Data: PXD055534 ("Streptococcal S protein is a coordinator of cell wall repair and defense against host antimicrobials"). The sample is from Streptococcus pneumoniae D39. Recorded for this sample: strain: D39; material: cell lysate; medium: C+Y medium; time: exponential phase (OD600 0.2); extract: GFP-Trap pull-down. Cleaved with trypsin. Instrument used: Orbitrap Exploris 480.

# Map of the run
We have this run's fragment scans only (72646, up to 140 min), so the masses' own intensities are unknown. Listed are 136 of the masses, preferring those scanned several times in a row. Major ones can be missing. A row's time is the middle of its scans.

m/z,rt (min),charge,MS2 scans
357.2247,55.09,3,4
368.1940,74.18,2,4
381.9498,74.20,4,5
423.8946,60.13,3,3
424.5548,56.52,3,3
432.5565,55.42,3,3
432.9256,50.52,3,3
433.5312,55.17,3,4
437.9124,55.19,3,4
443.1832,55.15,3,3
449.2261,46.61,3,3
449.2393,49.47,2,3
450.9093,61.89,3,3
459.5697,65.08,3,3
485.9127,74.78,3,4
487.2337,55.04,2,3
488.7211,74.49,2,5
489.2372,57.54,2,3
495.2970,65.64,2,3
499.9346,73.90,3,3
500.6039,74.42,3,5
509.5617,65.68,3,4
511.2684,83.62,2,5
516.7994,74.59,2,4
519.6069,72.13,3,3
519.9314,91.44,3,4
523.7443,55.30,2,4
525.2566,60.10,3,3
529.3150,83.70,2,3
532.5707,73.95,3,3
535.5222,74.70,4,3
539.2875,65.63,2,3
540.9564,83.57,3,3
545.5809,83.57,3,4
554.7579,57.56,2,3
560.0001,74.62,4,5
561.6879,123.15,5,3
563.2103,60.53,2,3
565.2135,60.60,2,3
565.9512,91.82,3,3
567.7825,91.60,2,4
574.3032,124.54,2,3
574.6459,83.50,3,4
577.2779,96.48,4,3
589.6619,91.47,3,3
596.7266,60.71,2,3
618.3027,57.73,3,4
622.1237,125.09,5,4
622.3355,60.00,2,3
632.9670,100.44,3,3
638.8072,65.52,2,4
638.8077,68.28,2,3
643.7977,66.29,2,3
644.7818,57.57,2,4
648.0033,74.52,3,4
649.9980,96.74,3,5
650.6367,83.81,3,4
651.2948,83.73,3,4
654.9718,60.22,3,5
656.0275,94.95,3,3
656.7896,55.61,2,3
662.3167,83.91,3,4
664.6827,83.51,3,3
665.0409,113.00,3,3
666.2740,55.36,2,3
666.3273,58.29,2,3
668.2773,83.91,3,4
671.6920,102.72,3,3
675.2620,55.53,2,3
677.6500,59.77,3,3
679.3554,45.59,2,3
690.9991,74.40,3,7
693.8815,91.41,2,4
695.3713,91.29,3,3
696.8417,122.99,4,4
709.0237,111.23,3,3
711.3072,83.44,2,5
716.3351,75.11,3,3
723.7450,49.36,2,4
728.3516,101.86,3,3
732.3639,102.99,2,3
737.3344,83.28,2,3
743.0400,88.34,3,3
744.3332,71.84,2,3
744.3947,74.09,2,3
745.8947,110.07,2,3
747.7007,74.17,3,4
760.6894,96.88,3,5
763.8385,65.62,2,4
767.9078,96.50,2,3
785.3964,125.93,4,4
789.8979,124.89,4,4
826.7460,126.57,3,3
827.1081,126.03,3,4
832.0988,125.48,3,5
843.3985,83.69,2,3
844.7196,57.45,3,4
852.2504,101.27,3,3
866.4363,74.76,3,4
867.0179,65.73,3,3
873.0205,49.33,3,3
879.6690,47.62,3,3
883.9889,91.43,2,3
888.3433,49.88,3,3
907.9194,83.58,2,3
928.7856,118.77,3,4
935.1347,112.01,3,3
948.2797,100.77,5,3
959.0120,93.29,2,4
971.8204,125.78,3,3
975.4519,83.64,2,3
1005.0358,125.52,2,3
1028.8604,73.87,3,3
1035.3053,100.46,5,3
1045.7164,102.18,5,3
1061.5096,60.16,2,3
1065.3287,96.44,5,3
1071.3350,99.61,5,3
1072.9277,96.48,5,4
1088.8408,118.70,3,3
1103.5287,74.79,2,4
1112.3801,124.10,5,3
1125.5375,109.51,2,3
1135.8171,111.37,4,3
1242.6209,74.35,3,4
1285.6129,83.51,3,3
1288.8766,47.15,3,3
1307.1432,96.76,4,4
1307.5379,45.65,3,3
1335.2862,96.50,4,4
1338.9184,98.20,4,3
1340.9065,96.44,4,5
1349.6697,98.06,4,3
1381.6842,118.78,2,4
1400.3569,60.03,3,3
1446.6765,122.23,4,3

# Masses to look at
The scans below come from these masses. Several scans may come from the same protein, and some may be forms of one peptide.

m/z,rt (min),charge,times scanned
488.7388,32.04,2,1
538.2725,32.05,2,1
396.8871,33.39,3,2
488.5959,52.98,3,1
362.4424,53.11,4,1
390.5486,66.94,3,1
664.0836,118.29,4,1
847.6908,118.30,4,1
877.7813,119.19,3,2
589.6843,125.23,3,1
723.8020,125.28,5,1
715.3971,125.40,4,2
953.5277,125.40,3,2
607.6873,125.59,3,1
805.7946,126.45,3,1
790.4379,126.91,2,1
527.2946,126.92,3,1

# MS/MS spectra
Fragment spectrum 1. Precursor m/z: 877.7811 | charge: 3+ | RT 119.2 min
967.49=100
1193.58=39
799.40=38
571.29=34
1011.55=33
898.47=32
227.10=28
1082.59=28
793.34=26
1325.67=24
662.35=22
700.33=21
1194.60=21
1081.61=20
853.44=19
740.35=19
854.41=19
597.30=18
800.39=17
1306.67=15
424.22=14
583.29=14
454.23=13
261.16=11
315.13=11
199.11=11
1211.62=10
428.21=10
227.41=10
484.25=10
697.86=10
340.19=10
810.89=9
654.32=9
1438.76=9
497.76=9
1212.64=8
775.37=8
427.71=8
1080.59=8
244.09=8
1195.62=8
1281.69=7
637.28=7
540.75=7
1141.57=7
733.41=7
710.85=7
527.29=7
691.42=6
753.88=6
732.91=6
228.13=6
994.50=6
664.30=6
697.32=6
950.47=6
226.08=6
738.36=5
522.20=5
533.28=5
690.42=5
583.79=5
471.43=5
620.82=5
Ions assigned:
m/z 261.16: y2
m/z 424.22: y3
m/z 571.29: y4
m/z 700.33: y5
m/z 799.40: y6
m/z 898.47: y7
m/z 1011.55: y8
m/z 1082.59: y9
m/z 1211.62: y10
m/z 1325.67: y11
m/z 1438.76: y12
m/z 340.19: b3
m/z 740.35: b6
m/z 853.44: b7
m/z 967.49: b8
m/z 484.25: b8²⁺
m/z 1193.58: b10
m/z 597.30: b10²⁺
m/z 1306.67: b11
m/z 710.85: b12²⁺
m/z 775.37: b13²⁺
m/z 810.89: b14²⁺
m/z 497.76: y8-NH3²⁺
m/z 533.28: y9-NH3²⁺
m/z 1194.60: y10-NH3
m/z 950.47: b8-NH3
m/z 199.11: internal-PE-CO
m/z 226.08: internal-NE-H2O
m/z 227.10: internal-PE
m/z 228.13: internal-IN
m/z 244.09: internal-NE
m/z 315.13: internal-NEA
m/z 454.23: internal-EINP
Call: LPERDEINPEINEALVVEFYNK 99%
From: Small ribosomal subunit protein uS4 (rpsD, Q04MZ3)

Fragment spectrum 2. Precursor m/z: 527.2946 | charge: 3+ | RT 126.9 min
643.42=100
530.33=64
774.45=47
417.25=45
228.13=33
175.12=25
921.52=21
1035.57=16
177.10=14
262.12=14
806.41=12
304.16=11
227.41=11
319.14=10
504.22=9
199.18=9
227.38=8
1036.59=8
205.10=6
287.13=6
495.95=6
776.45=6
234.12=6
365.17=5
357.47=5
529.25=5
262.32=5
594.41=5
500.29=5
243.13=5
Ions assigned:
m/z 175.12: y1
m/z 304.16: y2
m/z 417.25: y3
m/z 530.33: y4
m/z 643.42: y5
m/z 774.45: y6
m/z 921.52: y7
m/z 1035.57: y8
m/z 228.13: b3
m/z 806.41: b8
m/z 287.13: y2-NH3
m/z 177.10: internal-GF-CO
m/z 205.10: internal-GF
m/z 234.12: internal-FN-CO
m/z 243.13: internal-LE
m/z 262.12: internal-FN
m/z 319.14: internal-GFN
Call: GGILGFNFMLLLER 99%
From: Small ribosomal subunit protein uS4 (rpsD, Q04MZ3)

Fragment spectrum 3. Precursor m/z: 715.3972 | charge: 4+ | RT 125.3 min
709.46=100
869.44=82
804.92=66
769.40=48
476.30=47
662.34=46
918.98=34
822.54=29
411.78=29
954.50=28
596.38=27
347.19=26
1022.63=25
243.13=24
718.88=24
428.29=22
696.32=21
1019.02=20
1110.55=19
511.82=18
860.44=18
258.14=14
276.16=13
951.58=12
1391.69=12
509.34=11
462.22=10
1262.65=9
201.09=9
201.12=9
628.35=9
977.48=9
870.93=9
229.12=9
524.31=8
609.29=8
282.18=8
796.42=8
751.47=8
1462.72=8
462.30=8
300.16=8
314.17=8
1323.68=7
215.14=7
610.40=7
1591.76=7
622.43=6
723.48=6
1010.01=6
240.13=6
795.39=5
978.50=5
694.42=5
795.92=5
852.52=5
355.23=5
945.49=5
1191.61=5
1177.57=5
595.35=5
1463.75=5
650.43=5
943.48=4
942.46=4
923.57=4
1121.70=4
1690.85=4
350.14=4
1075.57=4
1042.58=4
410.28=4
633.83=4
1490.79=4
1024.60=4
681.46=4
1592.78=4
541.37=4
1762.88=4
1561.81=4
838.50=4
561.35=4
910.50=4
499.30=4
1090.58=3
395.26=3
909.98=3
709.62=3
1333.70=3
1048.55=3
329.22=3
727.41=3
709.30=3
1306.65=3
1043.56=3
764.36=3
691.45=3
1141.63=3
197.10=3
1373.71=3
Ions assigned:
m/z 276.16: y2
m/z 347.19: y3
m/z 462.22: y4
m/z 609.29: y5
m/z 696.32: y6
m/z 795.39: y7
m/z 942.46: y8
m/z 1110.55: y10
m/z 633.83: y11²⁺
m/z 1323.68: y12
m/z 662.34: y12²⁺
m/z 718.88: y13²⁺
m/z 769.40: y14²⁺
m/z 804.92: y15²⁺
m/z 869.44: y16²⁺
m/z 918.98: y17²⁺
m/z 954.50: y18²⁺
m/z 1019.02: y19²⁺
m/z 1075.57: y20²⁺
m/z 201.12: b2
m/z 329.22: b3
m/z 428.29: b4
m/z 596.38: b6
m/z 709.46: b7
m/z 355.23: b7²⁺
m/z 822.54: b8
m/z 411.78: b8²⁺
m/z 951.58: b9
m/z 476.30: b9²⁺
m/z 1022.63: b10
m/z 511.82: b10²⁺
m/z 1121.70: b11
m/z 561.35: b11²⁺
m/z 258.14: y2-H2O
m/z 1306.65: y12-NH3
m/z 795.92: y15-H2O²⁺
m/z 796.42: y15-NH3²⁺
m/z 860.44: y16-H2O²⁺
m/z 909.98: y17-H2O²⁺
m/z 945.49: y18-H2O²⁺
m/z 1010.01: y19-H2O²⁺
m/z 410.28: b4-H2O
m/z 691.45: b7-H2O
m/z 681.46: a7
m/z 201.09: internal-EA
m/z 215.14: internal-TL
m/z 229.12: internal-VE
m/z 243.13: internal-LE
m/z 282.18: internal-PAI
m/z 300.16: internal-EAV
m/z 314.17: internal-LEA
m/z 350.14: internal-SFD
m/z 395.26: internal-PAIL
m/z 524.31: internal-PAILE
m/z 595.35: internal-PAILEA
Call: SLKVPAILEAVEATLGRPAFVSFDAEK 99%
From: Small ribosomal subunit protein uS4 (rpsD, Q04MZ3)

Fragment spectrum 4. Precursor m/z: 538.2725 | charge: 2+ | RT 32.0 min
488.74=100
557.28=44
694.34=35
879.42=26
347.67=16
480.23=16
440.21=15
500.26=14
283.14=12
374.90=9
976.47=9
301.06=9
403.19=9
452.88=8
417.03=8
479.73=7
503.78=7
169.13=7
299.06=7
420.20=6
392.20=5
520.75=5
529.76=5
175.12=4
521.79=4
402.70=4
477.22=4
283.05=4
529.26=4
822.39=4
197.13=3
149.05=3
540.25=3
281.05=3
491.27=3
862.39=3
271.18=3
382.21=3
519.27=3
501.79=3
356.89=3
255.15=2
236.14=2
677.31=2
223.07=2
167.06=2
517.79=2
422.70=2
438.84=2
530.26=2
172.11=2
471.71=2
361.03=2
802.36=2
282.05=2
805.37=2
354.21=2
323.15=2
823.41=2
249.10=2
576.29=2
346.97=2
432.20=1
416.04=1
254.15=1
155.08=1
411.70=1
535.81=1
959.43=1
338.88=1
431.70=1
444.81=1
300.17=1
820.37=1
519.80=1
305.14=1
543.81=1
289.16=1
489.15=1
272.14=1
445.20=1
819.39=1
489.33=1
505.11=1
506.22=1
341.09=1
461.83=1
Ions assigned:
m/z 175.12: y1
m/z 289.16: y2
m/z 500.26: y4
m/z 557.28: y5
m/z 694.34: y6
m/z 347.67: y6²⁺
m/z 822.39: y7
m/z 411.70: y7²⁺
m/z 879.42: y8
m/z 440.21: y8²⁺
m/z 976.47: y9
m/z 488.74: y9²⁺
m/z 197.13: b2
m/z 254.15: b3
m/z 382.21: b4
m/z 519.27: b5
m/z 576.29: b6
m/z 272.14: y2-NH3
m/z 540.25: y5-NH3
m/z 677.31: y6-NH3
m/z 805.37: y7-NH3
m/z 403.19: y7-NH3²⁺
m/z 862.39: y8-NH3
m/z 431.70: y8-NH3²⁺
m/z 480.23: y9-NH3²⁺
m/z 236.14: b3-H2O
m/z 169.13: a2
m/z 354.21: a4
m/z 491.27: a5
m/z 529.26: precursor-H2O²⁺
m/z 529.76: precursor-NH3²⁺
m/z 155.08: internal-PG
m/z 283.14: internal-PGQ
m/z 323.15: internal-GQH
m/z 420.20: internal-PGQH
Call: VPGQHGPNNR 99%
From: Small ribosomal subunit protein uS4 (rpsD, Q04MZ3)

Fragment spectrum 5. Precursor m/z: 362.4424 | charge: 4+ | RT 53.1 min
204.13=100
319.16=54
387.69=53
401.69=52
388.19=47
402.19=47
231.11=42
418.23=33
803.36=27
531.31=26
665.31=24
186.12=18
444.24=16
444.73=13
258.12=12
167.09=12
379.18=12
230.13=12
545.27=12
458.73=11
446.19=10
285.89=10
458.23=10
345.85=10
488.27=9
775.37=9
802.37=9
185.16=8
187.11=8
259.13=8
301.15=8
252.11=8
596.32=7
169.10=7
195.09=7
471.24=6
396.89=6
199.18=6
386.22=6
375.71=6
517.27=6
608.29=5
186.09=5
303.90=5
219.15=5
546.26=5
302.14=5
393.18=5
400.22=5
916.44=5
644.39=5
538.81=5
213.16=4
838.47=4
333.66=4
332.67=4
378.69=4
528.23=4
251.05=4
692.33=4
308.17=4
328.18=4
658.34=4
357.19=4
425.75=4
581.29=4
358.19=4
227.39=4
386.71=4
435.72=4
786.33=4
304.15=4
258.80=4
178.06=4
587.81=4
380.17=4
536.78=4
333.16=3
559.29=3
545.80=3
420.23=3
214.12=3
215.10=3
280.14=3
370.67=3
Ions assigned:
m/z 204.13: y2
m/z 319.16: y3
m/z 418.23: y4
m/z 531.31: y5
m/z 644.39: y6
m/z 838.47: y8
m/z 488.27: y9²⁺
m/z 396.89: y11³⁺
m/z 803.36: b7
m/z 402.19: b7²⁺
m/z 916.44: b8
m/z 458.73: b8²⁺
m/z 186.12: y2-H2O
m/z 187.11: y2-NH3
m/z 301.15: y3-H2O
m/z 302.14: y3-NH3
m/z 400.22: y4-H2O
m/z 536.78: y10-NH3²⁺
m/z 786.33: b7-NH3
m/z 393.18: b7-H2O²⁺
m/z 231.11: a2
m/z 775.37: a7
m/z 358.19: precursor-NH3⁴⁺
m/z 167.09: internal-HG-CO
m/z 185.16: internal-LV-CO
m/z 195.09: internal-HG
m/z 213.16: internal-LV
m/z 214.12: internal-VN
m/z 215.10: internal-VD
m/z 252.11: internal-NH
m/z 308.17: internal-GHI
m/z 328.18: internal-LVD
m/z 446.19: internal-NHGH
Call: (-17.03)-QFVNHGHILVDGK 99%
From: Small ribosomal subunit protein uS4 (rpsD, Q04MZ3)

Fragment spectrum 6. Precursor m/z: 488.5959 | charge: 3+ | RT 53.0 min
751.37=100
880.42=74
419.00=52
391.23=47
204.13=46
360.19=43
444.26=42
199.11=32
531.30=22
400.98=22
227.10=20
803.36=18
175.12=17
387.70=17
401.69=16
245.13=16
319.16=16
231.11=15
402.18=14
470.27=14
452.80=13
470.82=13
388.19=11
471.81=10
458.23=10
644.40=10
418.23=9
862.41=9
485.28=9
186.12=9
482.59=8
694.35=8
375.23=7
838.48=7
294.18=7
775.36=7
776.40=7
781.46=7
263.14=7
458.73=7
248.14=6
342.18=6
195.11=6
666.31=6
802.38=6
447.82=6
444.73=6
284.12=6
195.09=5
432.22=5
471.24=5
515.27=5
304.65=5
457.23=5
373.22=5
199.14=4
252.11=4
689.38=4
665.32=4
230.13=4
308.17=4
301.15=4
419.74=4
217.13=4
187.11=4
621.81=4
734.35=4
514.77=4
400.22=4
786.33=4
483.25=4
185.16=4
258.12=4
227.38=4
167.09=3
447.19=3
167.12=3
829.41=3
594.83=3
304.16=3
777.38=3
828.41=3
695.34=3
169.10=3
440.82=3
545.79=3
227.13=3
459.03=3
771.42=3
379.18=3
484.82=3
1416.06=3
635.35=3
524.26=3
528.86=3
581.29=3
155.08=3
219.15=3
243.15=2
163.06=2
Against scan 5, this peptide measures about 17.03 Da heavier. Shared peaks include that scan's y2, y3, y4, y6 and y8.
Ions assigned:
m/z 204.13: y2
m/z 319.16: y3
m/z 418.23: y4
m/z 644.40: y6
m/z 781.46: y7
m/z 391.23: y7²⁺
m/z 838.48: y8
m/z 419.74: y8²⁺
m/z 594.83: y11²⁺
m/z 186.12: y2-H2O
m/z 187.11: y2-NH3
m/z 301.15: y3-H2O
m/z 400.22: y4-H2O
m/z 258.12: b2-H2O
m/z 471.24: b4-H2O
m/z 304.65: b5-H2O²⁺
m/z 665.32: b6-H2O
m/z 666.31: b6-NH3
m/z 802.38: b7-H2O
m/z 803.36: b7-NH3
m/z 401.69: b7-H2O²⁺
m/z 402.18: b7-NH3²⁺
m/z 458.23: b8-H2O²⁺
m/z 458.73: b8-NH3²⁺
m/z 514.77: b9-H2O²⁺
m/z 515.27: b9-NH3²⁺
m/z 621.81: b11-H2O²⁺
m/z 248.14: a2
m/z 482.59: precursor-H2O³⁺
m/z 308.17: internal-GHI
Call: QFVNHGHILVDGK 99%
From: Small ribosomal subunit protein uS4 (rpsD, Q04MZ3)

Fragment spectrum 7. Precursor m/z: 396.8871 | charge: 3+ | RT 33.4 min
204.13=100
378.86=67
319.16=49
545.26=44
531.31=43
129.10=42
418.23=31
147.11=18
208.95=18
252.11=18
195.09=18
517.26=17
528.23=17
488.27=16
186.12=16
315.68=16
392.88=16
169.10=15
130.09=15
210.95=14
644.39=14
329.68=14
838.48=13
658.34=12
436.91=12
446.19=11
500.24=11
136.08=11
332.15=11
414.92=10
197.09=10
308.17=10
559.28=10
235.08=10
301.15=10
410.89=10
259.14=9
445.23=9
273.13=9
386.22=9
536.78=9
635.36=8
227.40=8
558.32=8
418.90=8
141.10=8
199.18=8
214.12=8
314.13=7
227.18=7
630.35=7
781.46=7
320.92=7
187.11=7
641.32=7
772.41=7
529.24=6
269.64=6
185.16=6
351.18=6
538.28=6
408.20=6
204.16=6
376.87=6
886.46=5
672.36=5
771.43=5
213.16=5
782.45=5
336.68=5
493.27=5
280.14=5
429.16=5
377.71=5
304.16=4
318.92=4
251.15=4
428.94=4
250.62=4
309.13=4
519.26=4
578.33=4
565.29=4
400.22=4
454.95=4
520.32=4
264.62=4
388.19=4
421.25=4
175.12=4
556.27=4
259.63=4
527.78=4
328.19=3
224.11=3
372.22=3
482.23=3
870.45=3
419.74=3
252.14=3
Against scan 6, the neutral mass is about 275.13 Da lighter. Shared peaks include scan 6's y2, y3, y4, y6, y7, y8 and y8²⁺.
Ions assigned:
m/z 147.11: y1
m/z 204.13: y2
m/z 319.16: y3
m/z 418.23: y4
m/z 531.31: y5
m/z 644.39: y6
m/z 781.46: y7
m/z 838.48: y8
m/z 419.74: y8²⁺
m/z 488.27: y9²⁺
m/z 214.12: b2
m/z 351.18: b3
m/z 408.20: b4
m/z 545.26: b5
m/z 273.13: b5²⁺
m/z 658.34: b6
m/z 329.68: b6²⁺
m/z 771.43: b7
m/z 386.22: b7²⁺
m/z 493.27: b9²⁺
m/z 129.10: y1-H2O
m/z 130.09: y1-NH3
m/z 187.11: y2-NH3
m/z 301.15: y3-H2O
m/z 400.22: y4-H2O
m/z 536.78: y10-NH3²⁺
m/z 197.09: b2-NH3
m/z 528.23: b5-NH3
m/z 264.62: b5-NH3²⁺
m/z 641.32: b6-NH3
m/z 377.71: b7-NH3²⁺
m/z 186.12: a2
m/z 517.26: a5
m/z 630.35: a6
m/z 185.16: internal-LV-CO
m/z 195.09: internal-HG
m/z 199.18: internal-IL-CO
m/z 213.16: internal-LV
m/z 224.11: internal-NH-CO
m/z 227.18: internal-IL
m/z 252.11: internal-NH
m/z 308.17: internal-GHI
m/z 309.13: internal-NHG
m/z 328.19: internal-LVD
m/z 332.15: internal-HGH
m/z 421.25: internal-GHIL
m/z 445.23: internal-HGHI
m/z 446.19: internal-NHGH
Call: VNHGHILVDGK 99%
From: Small ribosomal subunit protein uS4 (rpsD, Q04MZ3)

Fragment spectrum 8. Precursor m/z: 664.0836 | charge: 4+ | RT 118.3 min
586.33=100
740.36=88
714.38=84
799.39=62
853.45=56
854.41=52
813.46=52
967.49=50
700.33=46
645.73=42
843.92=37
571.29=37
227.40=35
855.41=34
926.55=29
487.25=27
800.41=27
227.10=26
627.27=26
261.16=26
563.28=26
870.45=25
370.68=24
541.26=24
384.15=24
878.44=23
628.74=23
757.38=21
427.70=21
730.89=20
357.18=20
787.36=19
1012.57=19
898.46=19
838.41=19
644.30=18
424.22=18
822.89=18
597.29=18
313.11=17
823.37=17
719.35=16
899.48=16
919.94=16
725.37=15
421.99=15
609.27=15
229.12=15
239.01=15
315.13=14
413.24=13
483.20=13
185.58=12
Ions assigned:
m/z 261.16: y2
m/z 424.22: y3
m/z 571.29: y4
m/z 700.33: y5
m/z 799.39: y6
m/z 898.46: y7
m/z 730.89: y12²⁺
m/z 843.92: y14²⁺
m/z 740.36: b6
m/z 370.68: b6²⁺
m/z 853.45: b7
m/z 967.49: b8
m/z 597.29: b10²⁺
m/z 878.44: b15²⁺
m/z 627.27: internal-PERDE
Call: LPERDEINPEINEALVVEFYNK with a sodium ion in place of a proton (+21.982 Da) (unlocalised) 40%
From: Small ribosomal subunit protein uS4 (rpsD, Q04MZ3), if the peptide is right

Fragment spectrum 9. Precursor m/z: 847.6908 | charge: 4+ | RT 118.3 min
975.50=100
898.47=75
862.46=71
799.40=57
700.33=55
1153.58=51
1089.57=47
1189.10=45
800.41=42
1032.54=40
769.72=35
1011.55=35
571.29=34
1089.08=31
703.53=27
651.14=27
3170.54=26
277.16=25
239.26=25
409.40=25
Compared with scan 1, the neutral mass is about 756.41 Da heavier. Recurring here: that scan's y4, y5, y6, y7 and y8. Shifted by that mass, divided by the ion's charge: that scan's b8²⁺ to 862.46 (b15²⁺ here), b10²⁺ to 975.50 (b17²⁺ here), b12²⁺ to 1089.08 (b19²⁺ here), b13²⁺ to 1153.58 (b20²⁺ here), b14²⁺ to 1189.10 (b21²⁺ here).
Ions assigned:
m/z 571.29: y4
m/z 700.33: y5
m/z 799.40: y6
m/z 898.47: y7
m/z 1011.55: y8
m/z 862.46: b15²⁺
m/z 975.50: b17²⁺
m/z 1089.08: b19²⁺
m/z 1153.58: b20²⁺
m/z 1189.10: b21²⁺
Call: LEGSLTRLPERDEINPEINEALVVEFYNK 90%
From: Small ribosomal subunit protein uS4 (rpsD, Q04MZ3)

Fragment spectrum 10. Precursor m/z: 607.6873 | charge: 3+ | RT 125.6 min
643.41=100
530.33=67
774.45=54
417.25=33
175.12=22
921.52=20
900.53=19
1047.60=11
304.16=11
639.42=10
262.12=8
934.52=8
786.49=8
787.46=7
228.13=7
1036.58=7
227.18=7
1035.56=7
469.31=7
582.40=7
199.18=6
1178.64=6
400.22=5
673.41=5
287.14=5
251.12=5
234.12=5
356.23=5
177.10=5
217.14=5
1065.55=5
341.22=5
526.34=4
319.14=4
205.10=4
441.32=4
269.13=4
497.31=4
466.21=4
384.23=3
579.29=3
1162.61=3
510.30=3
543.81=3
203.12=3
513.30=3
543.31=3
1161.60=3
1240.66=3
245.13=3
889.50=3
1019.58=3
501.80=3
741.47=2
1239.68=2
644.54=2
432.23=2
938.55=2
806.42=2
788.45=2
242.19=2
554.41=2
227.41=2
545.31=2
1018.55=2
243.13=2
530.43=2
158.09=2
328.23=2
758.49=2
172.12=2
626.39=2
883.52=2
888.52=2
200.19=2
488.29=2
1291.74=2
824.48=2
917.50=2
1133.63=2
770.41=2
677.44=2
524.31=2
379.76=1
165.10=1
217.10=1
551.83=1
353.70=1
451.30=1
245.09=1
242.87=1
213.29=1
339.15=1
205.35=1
Against scan 2, the neutral mass is about 241.18 Da heavier. The peaks in common include that scan's y1, y2, y3, y4, y5, y6, y7 and y8. Moved by the same mass: scan 2's b3 to 469.31 (b5 here), b8 to 1047.60 (b10 here).
Ions assigned:
m/z 175.12: y1
m/z 304.16: y2
m/z 417.25: y3
m/z 530.33: y4
m/z 643.41: y5
m/z 774.45: y6
m/z 921.52: y7
m/z 1035.56: y8
m/z 242.19: b2
m/z 356.23: b4
m/z 469.31: b5
m/z 582.40: b6
m/z 639.42: b7
m/z 786.49: b8
m/z 900.53: b9
m/z 1047.60: b10
m/z 524.31: b10²⁺
m/z 1178.64: b11
m/z 1291.74: b12
m/z 158.09: y1-NH3
m/z 287.14: y2-NH3
m/z 400.22: y3-NH3
m/z 513.30: y4-NH3
m/z 626.39: y5-NH3
m/z 451.30: b5-H2O
m/z 1161.60: b11-NH3
m/z 328.23: a4
m/z 441.32: a5
m/z 758.49: a8
m/z 177.10: internal-GF-CO
m/z 199.18: internal-IL-CO
m/z 205.10: internal-GF
m/z 217.14: internal-ML-CO
m/z 227.18: internal-IL
m/z 228.13: internal-GGI
m/z 234.12: internal-FN-CO
m/z 243.13: internal-LE
m/z 245.13: internal-ML
m/z 262.12: internal-FN
m/z 319.14: internal-GFN
m/z 341.22: internal-GGIL
m/z 432.23: internal-LGFN
m/z 1162.61: b11-NH3 13C
Call: IKGGILGFNFMLLLER 99%
From: Small ribosomal subunit protein uS4 (rpsD, Q04MZ3)

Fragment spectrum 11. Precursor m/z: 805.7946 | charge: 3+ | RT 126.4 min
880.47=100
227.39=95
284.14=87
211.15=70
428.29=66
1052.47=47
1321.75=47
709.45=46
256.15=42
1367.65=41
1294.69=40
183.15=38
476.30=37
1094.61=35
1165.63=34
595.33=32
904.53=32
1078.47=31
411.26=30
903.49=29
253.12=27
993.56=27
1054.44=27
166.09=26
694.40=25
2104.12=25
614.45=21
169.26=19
Compared with scan 3, this peptide measures about 443.20 Da lighter. Recurring here: that scan's b4, b7 and b9²⁺. Moved by the same mass: scan 3's y6 to 253.12 (y2 here), y12 to 880.47 (y8 here).
Ions assigned:
m/z 166.09: y1
m/z 253.12: y2
m/z 880.47: y8
m/z 993.56: y9
m/z 1094.61: y10
m/z 1165.63: y11
m/z 1294.69: y12
m/z 428.29: b4
m/z 709.45: b7
m/z 476.30: b9²⁺
m/z 1321.75: b13
m/z 411.26: b4-NH3
Call: SLKVPAILEAVEATLGRPAFVSF 90%
From: Small ribosomal subunit protein uS4 (rpsD, Q04MZ3)

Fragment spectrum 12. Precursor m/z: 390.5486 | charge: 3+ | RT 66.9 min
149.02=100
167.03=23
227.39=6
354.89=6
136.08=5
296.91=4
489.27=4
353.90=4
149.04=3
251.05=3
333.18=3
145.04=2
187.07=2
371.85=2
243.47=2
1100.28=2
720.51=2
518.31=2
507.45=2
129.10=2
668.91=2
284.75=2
Ions assigned:
m/z 333.18: y3
m/z 489.27: y5
m/z 518.31: b4
m/z 129.10: y1-H2O
m/z 136.08: immonium Y
Call: LRFTYGVGEK 85%
From: Small ribosomal subunit protein uS4 (rpsD, Q04MZ3)

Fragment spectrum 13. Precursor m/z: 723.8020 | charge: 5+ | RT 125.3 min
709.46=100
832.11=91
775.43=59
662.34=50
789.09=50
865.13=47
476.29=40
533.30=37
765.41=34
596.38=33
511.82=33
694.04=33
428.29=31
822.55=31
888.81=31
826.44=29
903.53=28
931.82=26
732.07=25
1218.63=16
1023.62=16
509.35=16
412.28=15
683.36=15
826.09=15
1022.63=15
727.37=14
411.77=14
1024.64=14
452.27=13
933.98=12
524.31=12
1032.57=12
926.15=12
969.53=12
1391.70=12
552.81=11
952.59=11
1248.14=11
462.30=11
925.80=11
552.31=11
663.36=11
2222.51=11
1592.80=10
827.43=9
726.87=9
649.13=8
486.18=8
Relative to scan 3, the neutral mass is about 756.41 Da heavier. Recurring here: scan 3's b4, b6, b7, b8, b8²⁺, b9²⁺, b10 and b10²⁺. Moved by the same mass: that scan's y2 to 1032.57 (y9 here), y4 to 1218.63 (y11 here).
Ions assigned:
m/z 533.30: y5
m/z 662.34: y6
m/z 775.43: y7
m/z 903.53: y8
m/z 452.27: y8²⁺
m/z 1032.57: y9
m/z 552.31: y10²⁺
m/z 1218.63: y11
m/z 683.36: y12²⁺
m/z 726.87: y13²⁺
m/z 933.98: y17²⁺
m/z 694.04: y19³⁺
m/z 765.41: y21³⁺
m/z 789.09: y22³⁺
m/z 832.11: y23³⁺
m/z 865.13: y24³⁺
m/z 888.81: y25³⁺
m/z 931.82: y26³⁺
m/z 428.29: b4
m/z 596.38: b6
m/z 709.46: b7
m/z 822.55: b8
m/z 411.77: b8²⁺
m/z 476.29: b9²⁺
m/z 1022.63: b10
m/z 511.82: b10²⁺
m/z 524.31: internal-PAILE
m/z 552.81: y10²⁺ 13C
m/z 727.37: y13²⁺ 13C
Call: SLKVPAILEAVEATLGRPAFVSFDAEKLEGSLTR 99%
From: Small ribosomal subunit protein uS4 (rpsD, Q04MZ3)

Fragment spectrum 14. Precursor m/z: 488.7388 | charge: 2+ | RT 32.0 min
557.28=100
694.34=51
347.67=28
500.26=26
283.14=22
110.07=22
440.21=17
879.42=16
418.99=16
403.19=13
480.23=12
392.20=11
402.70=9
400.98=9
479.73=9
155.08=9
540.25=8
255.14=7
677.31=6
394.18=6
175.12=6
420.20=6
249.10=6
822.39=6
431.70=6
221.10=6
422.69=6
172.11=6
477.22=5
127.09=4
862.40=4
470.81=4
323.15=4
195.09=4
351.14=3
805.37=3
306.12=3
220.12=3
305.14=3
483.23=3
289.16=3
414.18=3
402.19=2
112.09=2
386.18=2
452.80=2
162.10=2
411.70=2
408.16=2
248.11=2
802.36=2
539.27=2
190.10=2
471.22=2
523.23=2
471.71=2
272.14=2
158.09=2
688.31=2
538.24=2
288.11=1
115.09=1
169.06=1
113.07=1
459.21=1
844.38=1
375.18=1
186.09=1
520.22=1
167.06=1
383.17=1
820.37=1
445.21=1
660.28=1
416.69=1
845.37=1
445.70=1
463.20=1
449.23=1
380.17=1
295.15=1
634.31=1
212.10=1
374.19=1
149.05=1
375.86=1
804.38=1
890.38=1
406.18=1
Against scan 4, the neutral mass is about 99.07 Da lighter. The peaks in common include that scan's y4, y5, y6, y6²⁺, y7, y7²⁺, y8 and y8²⁺. Shifted by that mass: scan 4's b3 to 155.08 (b2 here), b4 to 283.14 (b3 here), b5 to 420.20 (b4 here), b6 to 477.22 (b5 here).
Ions assigned:
m/z 175.12: y1
m/z 289.16: y2
m/z 500.26: y4
m/z 557.28: y5
m/z 694.34: y6
m/z 347.67: y6²⁺
m/z 822.39: y7
m/z 411.70: y7²⁺
m/z 879.42: y8
m/z 440.21: y8²⁺
m/z 155.08: b2
m/z 283.14: b3
m/z 420.20: b4
m/z 477.22: b5
m/z 688.31: b7
m/z 802.36: b8
m/z 158.09: y1-NH3
m/z 272.14: y2-NH3
m/z 386.18: y3-NH3
m/z 483.23: y4-NH3
m/z 540.25: y5-NH3
m/z 677.31: y6-NH3
m/z 805.37: y7-NH3
m/z 403.19: y7-NH3²⁺
m/z 862.40: y8-NH3
m/z 431.70: y8-NH3²⁺
m/z 402.19: b4-H2O
m/z 459.21: b5-H2O
m/z 127.09: a2
m/z 255.14: a3
m/z 392.20: a4
m/z 479.73: precursor-H2O²⁺
m/z 480.23: precursor-NH3²⁺
m/z 186.09: internal-GQ
m/z 195.09: internal-HG
m/z 212.10: internal-PN
m/z 323.15: internal-GQH
m/z 380.17: internal-GQHG
m/z 383.17: internal-GPNN
m/z 110.07: immonium H
m/z 112.09: immonium R-NH3
Call: PGQHGPNNR 99%
From: Small ribosomal subunit protein uS4 (rpsD, Q04MZ3)

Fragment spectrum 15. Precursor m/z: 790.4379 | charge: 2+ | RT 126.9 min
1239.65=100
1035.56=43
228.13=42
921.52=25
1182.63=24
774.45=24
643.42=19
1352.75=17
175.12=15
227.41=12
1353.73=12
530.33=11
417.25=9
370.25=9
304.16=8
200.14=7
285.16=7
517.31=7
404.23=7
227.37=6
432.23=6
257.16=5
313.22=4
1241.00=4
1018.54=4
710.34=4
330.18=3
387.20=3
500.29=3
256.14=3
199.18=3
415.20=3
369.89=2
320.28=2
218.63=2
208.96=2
Same neutral mass as scan 2, in a different charge state and at about the same time. Recurring here: that scan's y1, y2, y3, y4, y5, y6, y7 and y8.
Ions assigned:
m/z 175.12: y1
m/z 304.16: y2
m/z 417.25: y3
m/z 530.33: y4
m/z 643.42: y5
m/z 774.45: y6
m/z 921.52: y7
m/z 1035.56: y8
m/z 1182.63: y9
m/z 1239.65: y10
m/z 1352.75: y11
m/z 228.13: b3
m/z 1018.54: y8-NH3
m/z 200.14: a3
Call: GGILGFNFMLLLER 99%
From: Small ribosomal subunit protein uS4 (rpsD, Q04MZ3)

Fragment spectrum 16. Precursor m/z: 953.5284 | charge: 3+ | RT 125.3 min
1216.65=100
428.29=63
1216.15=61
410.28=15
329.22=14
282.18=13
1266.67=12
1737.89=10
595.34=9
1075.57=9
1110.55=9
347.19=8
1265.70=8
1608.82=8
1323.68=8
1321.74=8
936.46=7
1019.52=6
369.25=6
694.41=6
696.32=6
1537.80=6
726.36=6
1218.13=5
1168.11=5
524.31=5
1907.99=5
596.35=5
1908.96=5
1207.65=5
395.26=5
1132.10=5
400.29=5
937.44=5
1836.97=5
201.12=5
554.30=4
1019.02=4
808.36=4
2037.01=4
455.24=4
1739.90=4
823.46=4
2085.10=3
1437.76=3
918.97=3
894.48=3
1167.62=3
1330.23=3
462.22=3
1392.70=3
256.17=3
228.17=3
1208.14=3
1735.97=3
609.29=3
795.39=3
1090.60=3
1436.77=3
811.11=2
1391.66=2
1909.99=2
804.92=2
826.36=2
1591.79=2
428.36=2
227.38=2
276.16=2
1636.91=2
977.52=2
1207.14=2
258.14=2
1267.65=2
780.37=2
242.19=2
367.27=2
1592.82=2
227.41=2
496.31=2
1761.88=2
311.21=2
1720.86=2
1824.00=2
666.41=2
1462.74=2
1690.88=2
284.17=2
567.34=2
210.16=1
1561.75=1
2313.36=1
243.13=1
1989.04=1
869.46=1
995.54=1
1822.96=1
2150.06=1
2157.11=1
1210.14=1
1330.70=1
The same neutral mass as scan 3, at another charge and at about the same time. Shared peaks include scan 3's y6, y7, y10, y12, y15²⁺, y17²⁺, y19²⁺ and y20²⁺.
Ions assigned:
m/z 276.16: y2
m/z 347.19: y3
m/z 462.22: y4
m/z 609.29: y5
m/z 696.32: y6
m/z 795.39: y7
m/z 1110.55: y10
m/z 1266.67: y11
m/z 1323.68: y12
m/z 1436.77: y13
m/z 1537.80: y14
m/z 1608.82: y15
m/z 804.92: y15²⁺
m/z 1737.89: y16
m/z 1836.97: y17
m/z 918.97: y17²⁺
m/z 1907.99: y18
m/z 2037.01: y19
m/z 1019.02: y19²⁺
m/z 1075.57: y20²⁺
m/z 1132.10: y21²⁺
m/z 1167.62: y22²⁺
m/z 1216.15: y23²⁺
m/z 1265.70: y24²⁺
m/z 201.12: b2
m/z 329.22: b3
m/z 428.29: b4
m/z 258.14: y2-H2O
m/z 1591.79: y15-NH3
m/z 1720.86: y16-NH3
m/z 1207.14: y23-H2O²⁺
m/z 1207.65: y23-NH3²⁺
m/z 311.21: b3-H2O
m/z 410.28: b4-H2O
m/z 400.29: a4
m/z 228.17: internal-KV
m/z 242.19: internal-LK
m/z 243.13: internal-LE
m/z 282.18: internal-PAI
m/z 395.26: internal-PAIL
m/z 524.31: internal-PAILE
m/z 595.34: internal-PAILEA
m/z 1019.52: y19²⁺ 13C
m/z 1168.11: y22²⁺ 13C
m/z 1216.65: y23²⁺ 13C
Call: SLKVPAILEAVEATLGRPAFVSFDAEK 99%
From: Small ribosomal subunit protein uS4 (rpsD, Q04MZ3)

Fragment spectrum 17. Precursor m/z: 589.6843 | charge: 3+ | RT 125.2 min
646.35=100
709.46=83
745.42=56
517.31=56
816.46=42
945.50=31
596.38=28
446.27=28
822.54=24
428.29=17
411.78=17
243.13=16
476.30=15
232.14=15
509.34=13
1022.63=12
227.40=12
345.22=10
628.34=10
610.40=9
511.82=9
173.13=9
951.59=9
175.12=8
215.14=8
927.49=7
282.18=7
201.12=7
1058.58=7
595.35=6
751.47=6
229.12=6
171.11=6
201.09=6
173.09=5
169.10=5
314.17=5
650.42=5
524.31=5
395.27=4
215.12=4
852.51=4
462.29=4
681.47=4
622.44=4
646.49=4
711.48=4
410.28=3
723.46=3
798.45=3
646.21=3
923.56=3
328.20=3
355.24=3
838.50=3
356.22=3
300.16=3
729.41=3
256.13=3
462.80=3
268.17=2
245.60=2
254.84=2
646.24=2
Relative to scan 11, the neutral mass is about 648.33 Da lighter. Recurring here: that scan's b4, b7 and b9²⁺. Shifted by that mass: scan 11's y8 to 232.14 (y2 here), y9 to 345.22 (y3 here), y10 to 446.27 (y4 here), y11 to 517.31 (y5 here), y12 to 646.35 (y6 here).
Ions assigned:
m/z 175.12: y1
m/z 232.14: y2
m/z 345.22: y3
m/z 446.27: y4
m/z 517.31: y5
m/z 646.35: y6
m/z 745.42: y7
m/z 816.46: y8
m/z 945.50: y9
m/z 1058.58: y10
m/z 201.12: b2
m/z 428.29: b4
m/z 596.38: b6
m/z 709.46: b7
m/z 355.24: b7²⁺
m/z 822.54: b8
m/z 411.78: b8²⁺
m/z 951.59: b9
m/z 476.30: b9²⁺
m/z 1022.63: b10
m/z 511.82: b10²⁺
m/z 215.12: y2-NH3
m/z 328.20: y3-NH3
m/z 628.34: y6-H2O
m/z 798.45: y8-H2O
m/z 927.49: y9-H2O
m/z 410.28: b4-H2O
m/z 173.13: a2
m/z 169.10: internal-PA
m/z 171.11: internal-AV
m/z 173.09: internal-AT
m/z 201.09: internal-EA
m/z 215.14: internal-TL
m/z 229.12: internal-VE
m/z 243.13: internal-LE
m/z 268.17: internal-VPA
m/z 282.18: internal-PAI
m/z 300.16: internal-EAV
m/z 314.17: internal-LEA
m/z 356.22: internal-ILE
m/z 395.27: internal-PAIL
m/z 524.31: internal-PAILE
m/z 595.35: internal-PAILEA
Call: SLKVPAILEAVEATLGR 99%
From: Small ribosomal subunit protein uS4 (rpsD, Q04MZ3)

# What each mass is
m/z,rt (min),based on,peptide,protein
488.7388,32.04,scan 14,PGQHGPNNR,rpsD
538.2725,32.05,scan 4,VPGQHGPNNR,rpsD
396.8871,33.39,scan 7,VNHGHILVDGK,rpsD
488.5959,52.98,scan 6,QFVNHGHILVDGK,rpsD
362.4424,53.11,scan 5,(-17.03)-QFVNHGHILVDGK,rpsD
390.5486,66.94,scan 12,LRFTYGVGEK,rpsD
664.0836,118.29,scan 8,LPERDEINPEINEALVVEFYNK with a sodium ion in place of a proton (+21.982 Da) (unlocalised) (only a guess),"rpsD, if the peptide is right"
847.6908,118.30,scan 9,LEGSLTRLPERDEINPEINEALVVEFYNK,rpsD
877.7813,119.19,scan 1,LPERDEINPEINEALVVEFYNK,rpsD
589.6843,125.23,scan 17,SLKVPAILEAVEATLGR,rpsD
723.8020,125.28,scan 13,SLKVPAILEAVEATLGRPAFVSFDAEKLEGSLTR,rpsD
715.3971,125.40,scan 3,SLKVPAILEAVEATLGRPAFVSFDAEK,rpsD
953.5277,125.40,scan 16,SLKVPAILEAVEATLGRPAFVSFDAEK,rpsD
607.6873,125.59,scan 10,IKGGILGFNFMLLLER,rpsD
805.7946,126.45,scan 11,SLKVPAILEAVEATLGRPAFVSF,rpsD
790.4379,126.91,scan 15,GGILGFNFMLLLER,rpsD
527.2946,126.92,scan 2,GGILGFNFMLLLER,rpsD

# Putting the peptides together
- Scans 1, 2, 3, 4, 5, 6, 7, 9, 10, 11, 12, 13, 14, 15, 16 and 17: 13 peptides of Small ribosomal subunit protein uS4 (rpsD, Q04MZ3). These scans cover residues 32-41, 57-66, 78-93, 113-125 and 146-201 of its 203 residues. Scan 8 may belong here too.